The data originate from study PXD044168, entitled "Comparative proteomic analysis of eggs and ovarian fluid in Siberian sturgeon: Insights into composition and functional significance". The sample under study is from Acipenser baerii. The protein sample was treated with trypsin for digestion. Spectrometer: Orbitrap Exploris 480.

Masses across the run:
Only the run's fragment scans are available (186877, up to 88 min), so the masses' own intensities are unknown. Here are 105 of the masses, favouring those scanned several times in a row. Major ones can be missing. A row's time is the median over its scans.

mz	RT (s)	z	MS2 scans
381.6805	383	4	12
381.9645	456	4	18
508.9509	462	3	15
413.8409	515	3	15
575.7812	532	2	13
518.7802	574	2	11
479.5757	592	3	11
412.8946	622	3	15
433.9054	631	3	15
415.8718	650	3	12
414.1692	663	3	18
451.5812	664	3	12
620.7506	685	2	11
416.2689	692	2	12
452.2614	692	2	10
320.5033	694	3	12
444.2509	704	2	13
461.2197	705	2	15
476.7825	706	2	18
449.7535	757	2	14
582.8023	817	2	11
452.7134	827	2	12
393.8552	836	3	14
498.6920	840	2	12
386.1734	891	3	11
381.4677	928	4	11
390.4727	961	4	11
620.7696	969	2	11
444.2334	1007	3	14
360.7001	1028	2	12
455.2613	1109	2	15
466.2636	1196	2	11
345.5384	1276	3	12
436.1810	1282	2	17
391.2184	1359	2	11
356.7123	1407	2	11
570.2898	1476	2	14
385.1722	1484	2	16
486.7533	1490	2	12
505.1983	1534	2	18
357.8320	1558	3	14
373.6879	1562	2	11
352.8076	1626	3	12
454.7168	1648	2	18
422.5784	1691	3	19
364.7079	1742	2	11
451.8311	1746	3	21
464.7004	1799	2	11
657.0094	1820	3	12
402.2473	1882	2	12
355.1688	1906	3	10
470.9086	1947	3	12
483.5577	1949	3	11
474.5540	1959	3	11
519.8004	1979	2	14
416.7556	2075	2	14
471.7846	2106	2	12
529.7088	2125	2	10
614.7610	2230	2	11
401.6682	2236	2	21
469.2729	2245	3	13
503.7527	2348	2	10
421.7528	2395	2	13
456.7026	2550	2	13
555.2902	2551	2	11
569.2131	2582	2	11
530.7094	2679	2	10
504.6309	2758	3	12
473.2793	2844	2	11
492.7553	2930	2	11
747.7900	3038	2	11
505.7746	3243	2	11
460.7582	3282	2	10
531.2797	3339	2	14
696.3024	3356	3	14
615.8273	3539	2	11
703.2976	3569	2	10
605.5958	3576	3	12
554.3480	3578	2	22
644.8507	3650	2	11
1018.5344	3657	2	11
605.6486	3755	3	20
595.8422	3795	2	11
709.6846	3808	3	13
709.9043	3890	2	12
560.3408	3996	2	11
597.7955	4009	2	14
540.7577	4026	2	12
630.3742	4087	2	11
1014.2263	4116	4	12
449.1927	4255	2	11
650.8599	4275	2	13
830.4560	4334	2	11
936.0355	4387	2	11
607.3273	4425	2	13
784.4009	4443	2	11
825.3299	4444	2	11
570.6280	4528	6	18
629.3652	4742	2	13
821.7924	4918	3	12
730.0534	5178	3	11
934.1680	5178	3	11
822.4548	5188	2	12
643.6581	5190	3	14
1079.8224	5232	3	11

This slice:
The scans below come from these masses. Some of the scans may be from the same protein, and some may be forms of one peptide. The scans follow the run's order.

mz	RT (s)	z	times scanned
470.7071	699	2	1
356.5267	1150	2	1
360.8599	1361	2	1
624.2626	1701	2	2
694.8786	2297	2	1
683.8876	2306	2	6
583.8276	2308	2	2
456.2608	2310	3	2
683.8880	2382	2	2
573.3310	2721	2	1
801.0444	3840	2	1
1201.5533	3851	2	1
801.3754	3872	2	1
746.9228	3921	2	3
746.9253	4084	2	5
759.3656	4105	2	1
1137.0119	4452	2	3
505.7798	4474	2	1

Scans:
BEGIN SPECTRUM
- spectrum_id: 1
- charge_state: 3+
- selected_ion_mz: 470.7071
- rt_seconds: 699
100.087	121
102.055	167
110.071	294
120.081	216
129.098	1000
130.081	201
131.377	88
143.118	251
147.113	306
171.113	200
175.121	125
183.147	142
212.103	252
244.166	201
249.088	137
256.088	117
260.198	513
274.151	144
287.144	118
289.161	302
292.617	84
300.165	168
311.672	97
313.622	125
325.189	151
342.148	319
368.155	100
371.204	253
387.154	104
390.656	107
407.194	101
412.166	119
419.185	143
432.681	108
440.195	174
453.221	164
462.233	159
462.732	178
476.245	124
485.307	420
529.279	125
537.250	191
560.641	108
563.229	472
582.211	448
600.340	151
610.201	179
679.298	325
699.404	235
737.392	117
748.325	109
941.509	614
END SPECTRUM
Top hit: unassigned

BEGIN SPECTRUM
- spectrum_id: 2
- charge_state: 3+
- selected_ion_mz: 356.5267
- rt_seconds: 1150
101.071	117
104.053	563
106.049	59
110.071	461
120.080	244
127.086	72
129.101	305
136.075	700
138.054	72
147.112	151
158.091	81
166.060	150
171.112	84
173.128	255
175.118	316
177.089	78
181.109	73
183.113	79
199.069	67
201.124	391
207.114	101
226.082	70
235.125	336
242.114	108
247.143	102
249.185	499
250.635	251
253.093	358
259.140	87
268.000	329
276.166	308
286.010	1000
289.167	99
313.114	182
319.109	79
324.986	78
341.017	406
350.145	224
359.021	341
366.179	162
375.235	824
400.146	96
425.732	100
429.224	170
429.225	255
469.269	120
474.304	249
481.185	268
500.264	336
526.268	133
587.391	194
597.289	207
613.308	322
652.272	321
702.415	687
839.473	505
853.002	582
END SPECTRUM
Top hit: MPHDIVVTR
Estimated confidence: 99%
Other possibilities: none close
Protein: Peptidyl-glycine alpha-amidating monooxygenase B isoform X1 (PAM, A0AAD8GH81, Acipenser oxyrinchus)
Ion assignments: imm M (104.053), imm H (110.071), y1-NH3 (158.091), y1 (175.118), y2-NH3 (259.140), y2 (276.166), PHD internal (350.145), HDI internal (366.179), y3 (375.235), y4 (474.304), b4 (481.185), y5 (587.391), y6 (702.415), y7 (839.473)

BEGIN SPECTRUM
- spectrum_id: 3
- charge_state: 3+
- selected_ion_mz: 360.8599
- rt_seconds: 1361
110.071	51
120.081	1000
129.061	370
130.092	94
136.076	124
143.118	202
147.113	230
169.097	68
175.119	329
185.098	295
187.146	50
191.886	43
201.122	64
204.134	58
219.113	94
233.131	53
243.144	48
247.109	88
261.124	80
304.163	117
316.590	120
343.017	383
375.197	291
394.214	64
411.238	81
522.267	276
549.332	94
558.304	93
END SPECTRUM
Top hit: NKPAFFAER selected as M+1
Estimated confidence: 99%
Other possibilities: none close
Protein: Annexin (Anxa4, A0AAD8CPQ6, Acipenser oxyrinchus)
Ion assignments: imm F (120.081), PA internal (169.097), y1 (175.119), AF internal (219.113), b2 (243.144), y2 (304.163), y3 (375.197), b4-NH3 (394.214), b4 (411.238), y4 (522.267), b5 (558.304)

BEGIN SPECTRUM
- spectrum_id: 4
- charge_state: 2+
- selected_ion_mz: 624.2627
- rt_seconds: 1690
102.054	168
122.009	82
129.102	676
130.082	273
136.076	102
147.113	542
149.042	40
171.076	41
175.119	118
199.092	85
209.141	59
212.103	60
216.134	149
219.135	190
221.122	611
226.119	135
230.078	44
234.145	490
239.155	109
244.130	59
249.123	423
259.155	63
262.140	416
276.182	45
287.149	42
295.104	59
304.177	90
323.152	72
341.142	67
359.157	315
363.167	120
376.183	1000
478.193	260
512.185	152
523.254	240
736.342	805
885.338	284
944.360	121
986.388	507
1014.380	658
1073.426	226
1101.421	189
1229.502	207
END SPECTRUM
Top hit: RFPGYDC[+45.9877]ESK
Estimated confidence: 99%
Other possibilities: none close
Protein: Large ribosomal subunit protein uL18 (EOD39_10857, A0A662YTB2, Acipenser ruthenus)
Ion assignments: imm E (102.054), y1-H2O (129.102), imm Y (136.076), y1 (147.113), y2-H2O (216.134), y2 (234.145), a2 (276.182), b2-NH3 (287.149), b2 (304.177), y4 (512.185), b6 (736.342), b7 (885.338), a8 (986.388), b8 (1014.380), b9 (1101.421)

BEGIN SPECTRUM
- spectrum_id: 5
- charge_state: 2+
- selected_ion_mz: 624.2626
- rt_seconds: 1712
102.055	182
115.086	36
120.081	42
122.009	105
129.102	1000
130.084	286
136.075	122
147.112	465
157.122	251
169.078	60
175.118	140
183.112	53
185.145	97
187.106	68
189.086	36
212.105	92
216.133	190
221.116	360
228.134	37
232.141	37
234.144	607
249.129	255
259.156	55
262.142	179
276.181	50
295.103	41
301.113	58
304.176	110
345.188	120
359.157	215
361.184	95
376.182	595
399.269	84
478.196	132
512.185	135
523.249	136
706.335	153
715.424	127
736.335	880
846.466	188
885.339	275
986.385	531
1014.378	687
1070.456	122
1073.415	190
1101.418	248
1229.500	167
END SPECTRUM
Same precursor as scan 4 and at about the same time. Shared peaks include scan 4's b2, b6, b7, b8, b9, y1, y2 and y4.
Top hit: RFPGYDC[+45.9877]ESK
Estimated confidence: 98%
Other possibilities: none close
Protein: Large ribosomal subunit protein uL18 (EOD39_10857, A0A662YTB2, Acipenser ruthenus)
Ion assignments: imm E (102.055), imm F (120.081), y1-H2O (129.102), y1-NH3 (130.084), imm Y (136.075), y1 (147.112), y2-H2O (216.133), y2 (234.144), a2 (276.181), b2 (304.176), y4 (512.185), b6 (736.335), b7 (885.339), a8 (986.385), b8 (1014.378), y9-H2O (1073.415), b9 (1101.418)

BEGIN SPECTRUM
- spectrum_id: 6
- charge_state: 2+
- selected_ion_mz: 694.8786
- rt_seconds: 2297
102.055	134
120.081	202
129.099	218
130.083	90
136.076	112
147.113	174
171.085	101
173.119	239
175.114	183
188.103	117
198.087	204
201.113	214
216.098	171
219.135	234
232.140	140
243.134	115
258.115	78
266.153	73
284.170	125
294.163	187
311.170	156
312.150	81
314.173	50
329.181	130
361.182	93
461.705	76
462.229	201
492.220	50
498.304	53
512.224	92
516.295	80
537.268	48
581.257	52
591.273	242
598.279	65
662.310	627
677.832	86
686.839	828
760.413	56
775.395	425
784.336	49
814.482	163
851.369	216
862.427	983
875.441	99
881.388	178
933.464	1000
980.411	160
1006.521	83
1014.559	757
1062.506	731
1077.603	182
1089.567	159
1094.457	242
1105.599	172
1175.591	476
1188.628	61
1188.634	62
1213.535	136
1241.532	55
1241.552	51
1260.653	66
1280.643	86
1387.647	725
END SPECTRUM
Top hit: SLVTLDGGQLVHK + a sodium ion in place of a proton (+21.982 Da) (site open)
Estimated confidence: 40%
Other possibilities: anything else 60%
Protein: Fatty acid-binding protein, heart (EOD39_16569, A0A444V5K4, Acipenser ruthenus), if the peptide is right
Ion assignments: y1 (147.113), y2 (284.170), y8 (875.441), b10 (1006.521), y10 (1089.567), b11 (1105.599), y11 (1188.634)

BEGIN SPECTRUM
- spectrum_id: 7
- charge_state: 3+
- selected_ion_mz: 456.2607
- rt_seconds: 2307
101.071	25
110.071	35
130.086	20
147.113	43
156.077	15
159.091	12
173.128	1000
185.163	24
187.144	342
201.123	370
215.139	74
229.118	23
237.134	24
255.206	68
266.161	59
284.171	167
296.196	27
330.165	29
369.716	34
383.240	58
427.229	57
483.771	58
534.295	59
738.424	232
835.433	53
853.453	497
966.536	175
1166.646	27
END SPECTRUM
Top hit: SLVTLDGGQLVHK
Estimated confidence: 99%
Other possibilities: none close
Protein: Fatty acid-binding protein, heart (EOD39_16569, A0A444V5K4, Acipenser ruthenus)
Ion assignments: imm Q (101.071), imm H (110.071), y1-NH3 (130.086), y1 (147.113), a2 (173.128), TL-CO internal (187.144), b2 (201.123), TL internal (215.139), LD internal (229.118), VH internal (237.134), y2-H2O (266.161), y2 (284.171), TLD internal (330.165), y7++ (369.716), y3 (383.240), y8++ (427.229), y9++ (483.771), y10++ (534.295), y7 (738.424), y8-H2O (835.433), y8 (853.453), y9 (966.536), y11 (1166.646)

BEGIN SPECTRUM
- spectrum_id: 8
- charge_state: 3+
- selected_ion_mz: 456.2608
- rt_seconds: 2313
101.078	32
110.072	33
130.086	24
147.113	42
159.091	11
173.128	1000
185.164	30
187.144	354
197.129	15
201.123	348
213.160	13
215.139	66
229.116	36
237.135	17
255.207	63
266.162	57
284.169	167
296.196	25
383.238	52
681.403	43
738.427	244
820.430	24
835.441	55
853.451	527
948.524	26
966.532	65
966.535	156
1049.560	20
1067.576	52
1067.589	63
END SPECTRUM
The same precursor as scan 7 and at about the same time. The peaks in common include scan 7's b2, y1, y2, y3, y7, y8 and y9.
Top hit: SLVTLDGGQLVHK
Estimated confidence: 99%
Other possibilities: none close
Protein: Fatty acid-binding protein, heart (EOD39_16569, A0A444V5K4, Acipenser ruthenus)
Ion assignments: imm H (110.072), y1-NH3 (130.086), y1 (147.113), a2 (173.128), LV-CO internal (185.164), TL-CO internal (187.144), TL-H2O internal (197.129), b2 (201.123), LV internal (213.160), TL internal (215.139), VH internal (237.135), y2-H2O (266.162), y2 (284.169), y3 (383.238), y6 (681.403), y7 (738.427), y8-H2O (835.441), y8 (853.451), y9-H2O (948.524), b10-H2O (966.532), y9 (966.535), y10-H2O (1049.560), y10 (1067.589)

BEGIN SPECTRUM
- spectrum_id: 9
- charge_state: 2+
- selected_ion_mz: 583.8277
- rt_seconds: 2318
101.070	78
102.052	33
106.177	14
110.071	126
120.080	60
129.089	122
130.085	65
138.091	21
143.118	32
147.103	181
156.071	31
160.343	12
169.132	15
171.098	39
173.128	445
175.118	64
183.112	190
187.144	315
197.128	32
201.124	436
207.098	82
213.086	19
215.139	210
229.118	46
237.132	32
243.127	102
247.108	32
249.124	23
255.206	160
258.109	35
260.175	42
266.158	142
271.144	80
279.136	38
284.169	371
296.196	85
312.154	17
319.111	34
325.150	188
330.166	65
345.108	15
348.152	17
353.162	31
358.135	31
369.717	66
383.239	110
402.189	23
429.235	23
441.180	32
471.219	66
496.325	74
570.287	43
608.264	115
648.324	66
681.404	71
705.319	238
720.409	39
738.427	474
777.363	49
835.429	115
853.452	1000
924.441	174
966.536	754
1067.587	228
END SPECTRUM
Compared with scan 7, this peptide measures about 200.12 Da lighter. The peaks in common include scan 7's y2, y3, y7, y7++, y8 and y9.
Top hit: VTLDGGQLVHK
Estimated confidence: 99%
Other possibilities: none close
Protein: Fatty acid-binding protein, heart (EOD39_16569, A0A444V5K4, Acipenser ruthenus)
Ion assignments: imm Q (101.070), imm H (110.071), y1-NH3 (130.085), a2 (173.128), b2-H2O (183.112), TL-CO internal (187.144), TL-H2O internal (197.128), b2 (201.124), TL internal (215.139), LD internal (229.118), y2 (284.169), b3-H2O (296.196), TLD-H2O internal (312.154), TLD internal (330.166), DGGQ internal (358.135), y7++ (369.717), y3 (383.239), b4 (429.235), y4 (496.325), y6 (681.404), y7 (738.427), y8 (853.452), y9 (966.536), y10 (1067.587)

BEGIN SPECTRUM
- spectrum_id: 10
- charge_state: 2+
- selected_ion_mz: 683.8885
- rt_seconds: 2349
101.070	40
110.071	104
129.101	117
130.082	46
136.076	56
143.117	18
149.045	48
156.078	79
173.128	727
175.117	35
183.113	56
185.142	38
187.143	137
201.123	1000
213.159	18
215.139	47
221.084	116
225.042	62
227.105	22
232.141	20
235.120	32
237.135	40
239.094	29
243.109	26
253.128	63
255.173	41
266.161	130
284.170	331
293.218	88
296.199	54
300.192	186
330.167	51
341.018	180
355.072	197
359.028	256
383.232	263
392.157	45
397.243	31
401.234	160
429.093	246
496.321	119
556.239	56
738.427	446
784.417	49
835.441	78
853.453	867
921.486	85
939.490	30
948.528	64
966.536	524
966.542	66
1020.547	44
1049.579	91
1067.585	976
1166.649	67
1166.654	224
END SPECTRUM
The same neutral mass as scan 8, in a different charge state. Shared peaks include that scan's b2, y2, y7, y8, y9 and y10.
Top hit: SLVTLDGGQLVHK
Estimated confidence: 99%
Other possibilities: none close
Protein: Fatty acid-binding protein, heart (EOD39_16569, A0A444V5K4, Acipenser ruthenus)
Ion assignments: imm Q (101.070), imm H (110.071), y1-H2O (129.101), a2 (173.128), b2-H2O (183.113), TL-CO internal (187.143), b2 (201.123), LV internal (213.159), TL internal (215.139), VH internal (237.135), GGQ internal (243.109), y2-H2O (266.161), y2 (284.170), b3 (300.192), TLD internal (330.167), b4-H2O (383.232), b4 (401.234), y4 (496.321), y7 (738.427), y8-H2O (835.441), y8 (853.453), y9-H2O (948.528), y9 (966.536), y10-H2O (1049.579), y10 (1067.585), y11 (1166.654)

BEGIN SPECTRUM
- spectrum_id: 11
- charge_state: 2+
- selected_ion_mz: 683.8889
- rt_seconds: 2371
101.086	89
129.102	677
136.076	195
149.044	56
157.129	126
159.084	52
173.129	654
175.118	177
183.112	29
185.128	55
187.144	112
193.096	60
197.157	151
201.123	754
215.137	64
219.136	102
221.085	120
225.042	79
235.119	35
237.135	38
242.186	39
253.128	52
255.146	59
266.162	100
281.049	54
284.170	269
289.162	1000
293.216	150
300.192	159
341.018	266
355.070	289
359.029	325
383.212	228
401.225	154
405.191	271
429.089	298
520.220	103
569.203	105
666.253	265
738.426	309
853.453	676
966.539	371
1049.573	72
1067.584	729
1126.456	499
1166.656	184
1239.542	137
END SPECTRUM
Same precursor as scan 10 and at about the same time. The peaks in common include scan 10's b2, b3, y2, y7, y8, y9, y10 and y11.
Top hit: SLVTLDGGQLVHK
Estimated confidence: 99%
Other possibilities: none close
Protein: Fatty acid-binding protein, heart (EOD39_16569, A0A444V5K4, Acipenser ruthenus)
Ion assignments: y1-H2O (129.102), a2 (173.129), b2-H2O (183.112), b2 (201.123), y2-H2O (266.162), y2 (284.170), b3 (300.192), y7 (738.426), y8 (853.453), y9 (966.539), y10-H2O (1049.573), y10 (1067.584), y11 (1166.656)

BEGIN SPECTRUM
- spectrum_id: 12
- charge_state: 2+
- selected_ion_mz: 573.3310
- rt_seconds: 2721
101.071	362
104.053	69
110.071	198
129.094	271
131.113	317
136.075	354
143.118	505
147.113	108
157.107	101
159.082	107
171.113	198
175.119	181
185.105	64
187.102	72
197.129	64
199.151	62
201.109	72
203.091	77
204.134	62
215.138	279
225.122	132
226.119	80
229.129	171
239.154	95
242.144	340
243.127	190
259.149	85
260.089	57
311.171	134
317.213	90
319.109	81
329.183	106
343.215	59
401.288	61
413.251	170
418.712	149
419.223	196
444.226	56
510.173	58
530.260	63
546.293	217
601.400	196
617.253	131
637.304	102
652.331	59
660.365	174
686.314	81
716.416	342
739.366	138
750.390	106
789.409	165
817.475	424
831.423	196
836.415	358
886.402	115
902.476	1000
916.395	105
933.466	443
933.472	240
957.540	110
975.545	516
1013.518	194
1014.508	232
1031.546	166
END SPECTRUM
Top hit: GLGTTDSILIR
Estimated confidence: 99%
Other possibilities: none close
Protein: Annexin (Anxa4, A0AAD8CPQ6, Acipenser oxyrinchus)
Ion assignments: a2 (143.118), y1-H2O (157.107), b2 (171.113), y1 (175.119), b4-H2O (311.171), b4 (329.183), y3 (401.288), y5 (601.400), y7 (817.475), y9-H2O (957.540), y9 (975.545)

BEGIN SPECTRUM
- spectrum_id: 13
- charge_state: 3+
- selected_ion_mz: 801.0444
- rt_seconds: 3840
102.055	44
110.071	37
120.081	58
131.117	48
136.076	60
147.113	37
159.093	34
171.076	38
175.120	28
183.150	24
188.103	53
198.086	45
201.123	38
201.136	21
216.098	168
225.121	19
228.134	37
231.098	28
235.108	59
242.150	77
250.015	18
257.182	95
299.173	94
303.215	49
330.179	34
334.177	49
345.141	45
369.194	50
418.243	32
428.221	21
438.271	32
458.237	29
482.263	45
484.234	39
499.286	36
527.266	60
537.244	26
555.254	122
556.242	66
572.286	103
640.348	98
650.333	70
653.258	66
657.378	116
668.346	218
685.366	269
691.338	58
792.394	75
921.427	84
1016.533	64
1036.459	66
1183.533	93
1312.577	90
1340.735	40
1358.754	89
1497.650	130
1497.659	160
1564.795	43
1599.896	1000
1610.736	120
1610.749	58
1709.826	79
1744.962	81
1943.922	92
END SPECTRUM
Top hit: NTEISFVLGQEFDETTGDDRK
Estimated confidence: 99%
Other possibilities: none close
Protein: Fatty acid-binding protein, heart (EOD39_16569, A0A444V5K4, Acipenser ruthenus)
Ion assignments: imm E (102.055), imm F (120.081), y1 (147.113), a2 (188.103), b2-H2O (198.086), b2 (216.098), LGQ internal (299.173), y2 (303.215), SFV internal (334.177), b3 (345.141), y3 (418.243), y5-H2O (572.286), y6 (691.338), y7 (792.394), y8 (921.427), y9 (1036.459), y10 (1183.533), y11 (1312.577), y13 (1497.650), y14 (1610.736), y15 (1709.826), y17 (1943.922)

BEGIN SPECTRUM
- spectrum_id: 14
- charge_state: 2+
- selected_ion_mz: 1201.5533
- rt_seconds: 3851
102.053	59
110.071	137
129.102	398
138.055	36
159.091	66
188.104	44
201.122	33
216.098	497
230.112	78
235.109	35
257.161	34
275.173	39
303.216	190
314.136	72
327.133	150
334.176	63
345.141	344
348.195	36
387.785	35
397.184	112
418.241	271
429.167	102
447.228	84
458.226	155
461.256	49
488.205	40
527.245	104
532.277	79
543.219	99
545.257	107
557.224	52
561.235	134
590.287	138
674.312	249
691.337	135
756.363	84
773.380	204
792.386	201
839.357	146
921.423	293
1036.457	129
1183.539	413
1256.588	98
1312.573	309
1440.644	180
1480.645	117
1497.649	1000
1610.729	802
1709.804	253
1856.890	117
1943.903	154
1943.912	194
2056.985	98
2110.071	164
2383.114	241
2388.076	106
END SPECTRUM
Top hit: NTEISFVLGQEFDETTGDDRK selected as M+1
Estimated confidence: 90%
Other possibilities: none close
Protein: Fatty acid-binding protein, heart (EOD39_16569, A0A444V5K4, Acipenser ruthenus)
Ion assignments: y1-H2O (129.102), a2 (188.104), IS internal (201.122), b2 (216.098), SF internal (235.109), y2 (303.216), b3-H2O (327.133), SFV internal (334.176), b3 (345.141), ISF internal (348.195), y3 (418.241), b4 (458.226), b5-H2O (527.245), b5 (545.257), y5 (590.287), b6-H2O (674.312), y6 (691.337), b7-H2O (773.380), y7 (792.386), y8 (921.423), y9 (1036.457), y10 (1183.539), y11 (1312.573), y13 (1497.649), y14 (1610.729), y15 (1709.804), y16 (1856.890), y17 (1943.903), y18 (2056.985)

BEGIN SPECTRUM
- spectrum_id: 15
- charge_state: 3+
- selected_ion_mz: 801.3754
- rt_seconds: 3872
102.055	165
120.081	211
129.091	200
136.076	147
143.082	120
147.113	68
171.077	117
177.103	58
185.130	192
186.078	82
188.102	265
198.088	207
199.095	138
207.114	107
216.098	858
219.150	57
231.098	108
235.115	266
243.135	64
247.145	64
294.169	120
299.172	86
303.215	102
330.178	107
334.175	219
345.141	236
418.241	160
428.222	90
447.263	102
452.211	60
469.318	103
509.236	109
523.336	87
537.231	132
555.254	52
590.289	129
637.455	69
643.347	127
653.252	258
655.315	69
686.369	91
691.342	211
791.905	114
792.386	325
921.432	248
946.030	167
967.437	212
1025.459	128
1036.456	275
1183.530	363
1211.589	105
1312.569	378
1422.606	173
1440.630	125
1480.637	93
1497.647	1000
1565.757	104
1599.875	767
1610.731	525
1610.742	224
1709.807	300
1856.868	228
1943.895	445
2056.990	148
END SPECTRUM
Top hit: NTEISFVLGQEFDETTGDDRK selected as M+1
Estimated confidence: 99%
Other possibilities: none close
Protein: Fatty acid-binding protein, heart (EOD39_16569, A0A444V5K4, Acipenser ruthenus)
Ion assignments: imm E (102.055), imm F (120.081), y1 (147.113), a2 (188.102), b2-H2O (198.088), b2 (216.098), FV-CO internal (219.150), TE internal (231.098), EI internal (243.135), FV internal (247.145), LGQ internal (299.172), y2 (303.215), SFV internal (334.175), b3 (345.141), y3 (418.241), ISFV internal (447.263), y8-H2O++ (452.211), y5 (590.289), y6 (691.342), y7 (792.386), y8 (921.432), y9 (1036.456), y10 (1183.530), y11 (1312.569), y12-H2O (1422.606), y12 (1440.630), y13-NH3 (1480.637), y13 (1497.647), y14 (1610.731), y15 (1709.807), y16 (1856.868), y17 (1943.895), y18 (2056.990)

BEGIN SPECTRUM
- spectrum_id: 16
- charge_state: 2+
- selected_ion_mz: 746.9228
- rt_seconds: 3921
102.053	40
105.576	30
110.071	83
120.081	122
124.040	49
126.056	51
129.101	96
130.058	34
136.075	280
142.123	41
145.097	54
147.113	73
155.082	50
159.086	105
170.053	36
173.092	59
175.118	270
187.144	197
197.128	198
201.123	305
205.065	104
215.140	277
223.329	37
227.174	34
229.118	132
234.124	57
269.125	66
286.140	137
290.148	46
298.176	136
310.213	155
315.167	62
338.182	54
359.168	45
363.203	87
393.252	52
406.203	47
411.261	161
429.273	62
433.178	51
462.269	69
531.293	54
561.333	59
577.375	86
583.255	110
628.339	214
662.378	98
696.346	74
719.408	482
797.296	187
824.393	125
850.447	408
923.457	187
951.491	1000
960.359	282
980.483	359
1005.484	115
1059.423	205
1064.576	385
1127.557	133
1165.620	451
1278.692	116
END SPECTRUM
Top hit: LTLTLTMGTVVSTR
Estimated confidence: 99%
Other possibilities: none close
Protein: Fatty acid-binding protein, heart (EOD39_16569, A0A444V5K4, Acipenser ruthenus)
Ion assignments: y1 (175.118), a2 (187.144), b2-H2O (197.128), TV internal (201.123), b2 (215.140), b3-H2O (310.213), y3 (363.203), b4-H2O (411.261), b4 (429.273), y4 (462.269), y5 (561.333), y6 (662.378), y7 (719.408), y8 (850.447), y9 (951.491), y10 (1064.576), y11 (1165.620), y12 (1278.692)

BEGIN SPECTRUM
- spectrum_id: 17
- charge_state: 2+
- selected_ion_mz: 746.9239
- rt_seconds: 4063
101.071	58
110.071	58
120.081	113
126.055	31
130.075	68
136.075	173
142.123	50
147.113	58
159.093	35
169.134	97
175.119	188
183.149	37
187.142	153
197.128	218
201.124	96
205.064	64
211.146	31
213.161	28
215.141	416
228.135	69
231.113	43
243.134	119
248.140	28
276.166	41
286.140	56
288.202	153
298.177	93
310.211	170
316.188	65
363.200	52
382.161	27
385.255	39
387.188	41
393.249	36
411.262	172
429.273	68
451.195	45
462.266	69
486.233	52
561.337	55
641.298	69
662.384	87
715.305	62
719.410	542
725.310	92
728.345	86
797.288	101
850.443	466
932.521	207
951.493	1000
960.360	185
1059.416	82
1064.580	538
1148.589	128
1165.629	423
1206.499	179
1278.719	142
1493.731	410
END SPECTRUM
Same precursor as scan 16, but 2 min later. Recurring here: scan 16's y5, y6, y7, y8, y9, y10, y11 and y12.
Top hit: LTLTLTMGTVVSTR
Estimated confidence: 99%
Other possibilities: none close
Protein: Fatty acid-binding protein, heart (EOD39_16569, A0A444V5K4, Acipenser ruthenus)
Ion assignments: y1 (175.119), a2 (187.142), b2-H2O (197.128), TV internal (201.124), b2 (215.141), y2 (276.166), TLT-H2O internal (298.177), b3-H2O (310.211), TLT internal (316.188), y3 (363.200), b4-H2O (411.262), b4 (429.273), y4 (462.266), y5 (561.337), y6 (662.384), y7 (719.410), y8 (850.443), b9 (932.521), y9 (951.493), y10 (1064.580), y11-NH3 (1148.589), y11 (1165.629), y12 (1278.719)

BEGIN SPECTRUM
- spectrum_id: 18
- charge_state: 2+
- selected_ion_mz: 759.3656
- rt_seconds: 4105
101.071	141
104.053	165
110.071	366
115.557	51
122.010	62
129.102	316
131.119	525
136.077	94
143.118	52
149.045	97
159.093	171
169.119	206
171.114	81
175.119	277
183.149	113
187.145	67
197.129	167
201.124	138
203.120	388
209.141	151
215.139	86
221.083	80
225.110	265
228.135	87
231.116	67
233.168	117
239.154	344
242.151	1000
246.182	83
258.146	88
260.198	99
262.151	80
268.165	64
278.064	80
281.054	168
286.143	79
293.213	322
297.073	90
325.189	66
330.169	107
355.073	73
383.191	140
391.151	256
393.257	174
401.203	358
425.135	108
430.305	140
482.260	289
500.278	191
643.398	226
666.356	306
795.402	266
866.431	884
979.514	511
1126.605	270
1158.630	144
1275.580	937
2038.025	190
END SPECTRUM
Top hit: IQC[+45.9877]FIAESGEFVK selected as M+1
Estimated confidence: 99%
Other possibilities: none close
Protein: Peptidyl-glycine alpha-amidating monooxygenase B isoform X1 (PAM, A0AAD8GH81, Acipenser oxyrinchus)
Ion assignments: imm Q (101.071), y1-H2O (129.102), b2 (242.151), y2 (246.182), b3 (391.151), y3 (393.257), IAES internal (401.203), QC[+45.9877]F internal (425.135), y6 (666.356), y7 (795.402), y8 (866.431), y9 (979.514), y11 (1275.580)

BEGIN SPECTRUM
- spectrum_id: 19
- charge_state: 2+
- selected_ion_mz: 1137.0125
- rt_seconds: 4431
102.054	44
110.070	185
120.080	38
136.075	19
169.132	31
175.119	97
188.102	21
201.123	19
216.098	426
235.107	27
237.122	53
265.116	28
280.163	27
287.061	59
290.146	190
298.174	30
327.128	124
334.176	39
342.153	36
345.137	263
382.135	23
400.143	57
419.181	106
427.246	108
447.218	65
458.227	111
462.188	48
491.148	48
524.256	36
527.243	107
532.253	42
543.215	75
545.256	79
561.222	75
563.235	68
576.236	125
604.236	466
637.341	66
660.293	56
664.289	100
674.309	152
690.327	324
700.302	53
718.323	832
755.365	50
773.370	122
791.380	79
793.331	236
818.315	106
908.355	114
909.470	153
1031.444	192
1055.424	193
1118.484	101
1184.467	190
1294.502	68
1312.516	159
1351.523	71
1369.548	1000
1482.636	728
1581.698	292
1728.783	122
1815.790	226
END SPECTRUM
Against scan 13, the neutral mass is about 128.10 Da lighter. The peaks in common include that scan's b2 and b3. Shifted by that mass: scan 13's y2 to 175.119 (y1 here), y3 to 290.146 (y2 here), y6 to 563.235 (y5 here), y7 to 664.289 (y6 here), y8 to 793.331 (y7 here).
Top hit: NTEISFVLGQEFDETTGDDR
Estimated confidence: 99%
Other possibilities: none close
Protein: Fatty acid-binding protein, heart (EOD39_16569, A0A444V5K4, Acipenser ruthenus)
Ion assignments: imm E (102.054), imm F (120.080), y1 (175.119), a2 (188.102), IS internal (201.123), b2 (216.098), SF internal (235.107), y2 (290.146), b3-H2O (327.128), SFV internal (334.176), b3 (345.137), b4 (458.227), y4 (462.188), b5-H2O (527.243), b5 (545.256), y5 (563.235), y6 (664.289), b6-H2O (674.309), b7-H2O (773.370), y7 (793.331), y8 (908.355), y9 (1055.424), y10 (1184.467), y11-H2O (1294.502), y11 (1312.516), y12-H2O (1351.523), y12 (1369.548), y13 (1482.636), y14 (1581.698), y15 (1728.783), y16 (1815.790)

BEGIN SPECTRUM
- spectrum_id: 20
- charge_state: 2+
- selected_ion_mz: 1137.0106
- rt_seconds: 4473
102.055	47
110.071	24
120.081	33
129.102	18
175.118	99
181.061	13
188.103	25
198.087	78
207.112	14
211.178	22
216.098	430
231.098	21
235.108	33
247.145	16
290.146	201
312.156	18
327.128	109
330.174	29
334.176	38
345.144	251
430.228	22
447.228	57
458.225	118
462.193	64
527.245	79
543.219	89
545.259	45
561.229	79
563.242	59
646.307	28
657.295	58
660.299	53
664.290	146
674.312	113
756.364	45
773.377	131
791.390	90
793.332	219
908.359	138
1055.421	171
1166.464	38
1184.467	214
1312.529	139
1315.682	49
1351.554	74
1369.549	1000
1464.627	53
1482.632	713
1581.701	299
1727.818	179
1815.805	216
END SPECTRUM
Same precursor as scan 19. The peaks in common include that scan's y8, y9, y10, y11, y12, y13, y14 and y16.
Top hit: NTEISFVLGQEFDETTGDDR
Estimated confidence: 99%
Other possibilities: none close
Protein: Fatty acid-binding protein, heart (EOD39_16569, A0A444V5K4, Acipenser ruthenus)
Ion assignments: imm E (102.055), imm F (120.081), y1 (175.118), a2 (188.103), b2-H2O (198.087), SF-CO internal (207.112), b2 (216.098), TE internal (231.098), SF internal (235.108), FV internal (247.145), y2 (290.146), b3-H2O (327.128), SFV internal (334.176), b3 (345.144), a4 (430.228), b4 (458.225), y4 (462.193), b5-H2O (527.245), b5 (545.259), y5 (563.242), y6 (664.290), b6-H2O (674.312), b7-H2O (773.377), b7 (791.390), y7 (793.332), y8 (908.359), y9 (1055.421), y10-H2O (1166.464), y10 (1184.467), y11 (1312.529), y12 (1369.549), y13-H2O (1464.627), y13 (1482.632), y14 (1581.701), y16 (1815.805)

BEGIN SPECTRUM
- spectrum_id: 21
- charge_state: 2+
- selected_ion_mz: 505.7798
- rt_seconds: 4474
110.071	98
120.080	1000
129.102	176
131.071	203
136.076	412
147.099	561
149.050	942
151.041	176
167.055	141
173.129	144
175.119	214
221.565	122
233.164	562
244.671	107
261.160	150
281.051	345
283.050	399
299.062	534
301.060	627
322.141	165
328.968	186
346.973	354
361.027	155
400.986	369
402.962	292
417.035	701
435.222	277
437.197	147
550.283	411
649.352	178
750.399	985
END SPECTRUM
Top hit: FLTVLC[+45.9877]IR
Estimated confidence: 99%
Other possibilities: none close
Protein: Annexin (Anxa4, A0AAD8CPQ6, Acipenser oxyrinchus)
Ion assignments: imm F (120.080), y1 (175.119), a2 (233.164), b2 (261.160), y3 (437.197), y4 (550.283), y5 (649.352), y6 (750.399)

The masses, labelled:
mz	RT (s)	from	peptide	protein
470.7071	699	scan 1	unknown	-
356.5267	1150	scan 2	MPHDIVVTR	PAM
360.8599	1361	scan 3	NKPAFFAER selected as M+1	Anxa4
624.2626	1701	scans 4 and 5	RFPGYDC[+45.9877]ESK	Large ribosomal subunit protein uL18 (A0A662YTB2)
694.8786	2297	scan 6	SLVTLDGGQLVHK, carrying a sodium ion in place of a proton (+21.982 Da) at an undetermined site (only a guess)	Fatty acid-binding protein, heart (A0A444V5K4), if the peptide is right
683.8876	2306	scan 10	SLVTLDGGQLVHK	Fatty acid-binding protein, heart (A0A444V5K4)
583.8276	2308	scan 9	VTLDGGQLVHK	Fatty acid-binding protein, heart (A0A444V5K4)
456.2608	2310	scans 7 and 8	SLVTLDGGQLVHK	Fatty acid-binding protein, heart (A0A444V5K4)
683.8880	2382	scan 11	SLVTLDGGQLVHK	Fatty acid-binding protein, heart (A0A444V5K4)
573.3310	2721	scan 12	GLGTTDSILIR	Anxa4
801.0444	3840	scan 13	NTEISFVLGQEFDETTGDDRK	Fatty acid-binding protein, heart (A0A444V5K4)
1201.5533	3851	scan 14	NTEISFVLGQEFDETTGDDRK selected as M+1	Fatty acid-binding protein, heart (A0A444V5K4)
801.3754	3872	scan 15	NTEISFVLGQEFDETTGDDRK selected as M+1	Fatty acid-binding protein, heart (A0A444V5K4)
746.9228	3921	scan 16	LTLTLTMGTVVSTR	Fatty acid-binding protein, heart (A0A444V5K4)
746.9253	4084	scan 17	LTLTLTMGTVVSTR	Fatty acid-binding protein, heart (A0A444V5K4)
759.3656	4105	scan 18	IQC[+45.9877]FIAESGEFVK selected as M+1	PAM
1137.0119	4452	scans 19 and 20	NTEISFVLGQEFDETTGDDR	Fatty acid-binding protein, heart (A0A444V5K4)
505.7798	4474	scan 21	FLTVLC[+45.9877]IR	Anxa4

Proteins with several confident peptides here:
- Scans 2 and 18: 2 peptides of Peptidyl-glycine alpha-amidating monooxygenase B isoform X1 (PAM, A0AAD8GH81, Acipenser oxyrinchus). These scans cover residues 714-726 and 790-798 of its 989 residues.
- Scans 3, 12 and 21: 3 peptides of Annexin (Anxa4, A0AAD8CPQ6, Acipenser oxyrinchus). These scans cover residues 255-262, 307-315 and 322-332 of its 381 residues.
- Scans 7, 8, 9, 10, 11, 13, 14, 15, 16, 17, 19 and 20: 5 peptides of Fatty acid-binding protein, heart (EOD39_16569, A0A444V5K4, Acipenser ruthenus). These scans cover residues 60-80, 83-95 and 114-127 of its 133 residues. Scan 6 may belong here too.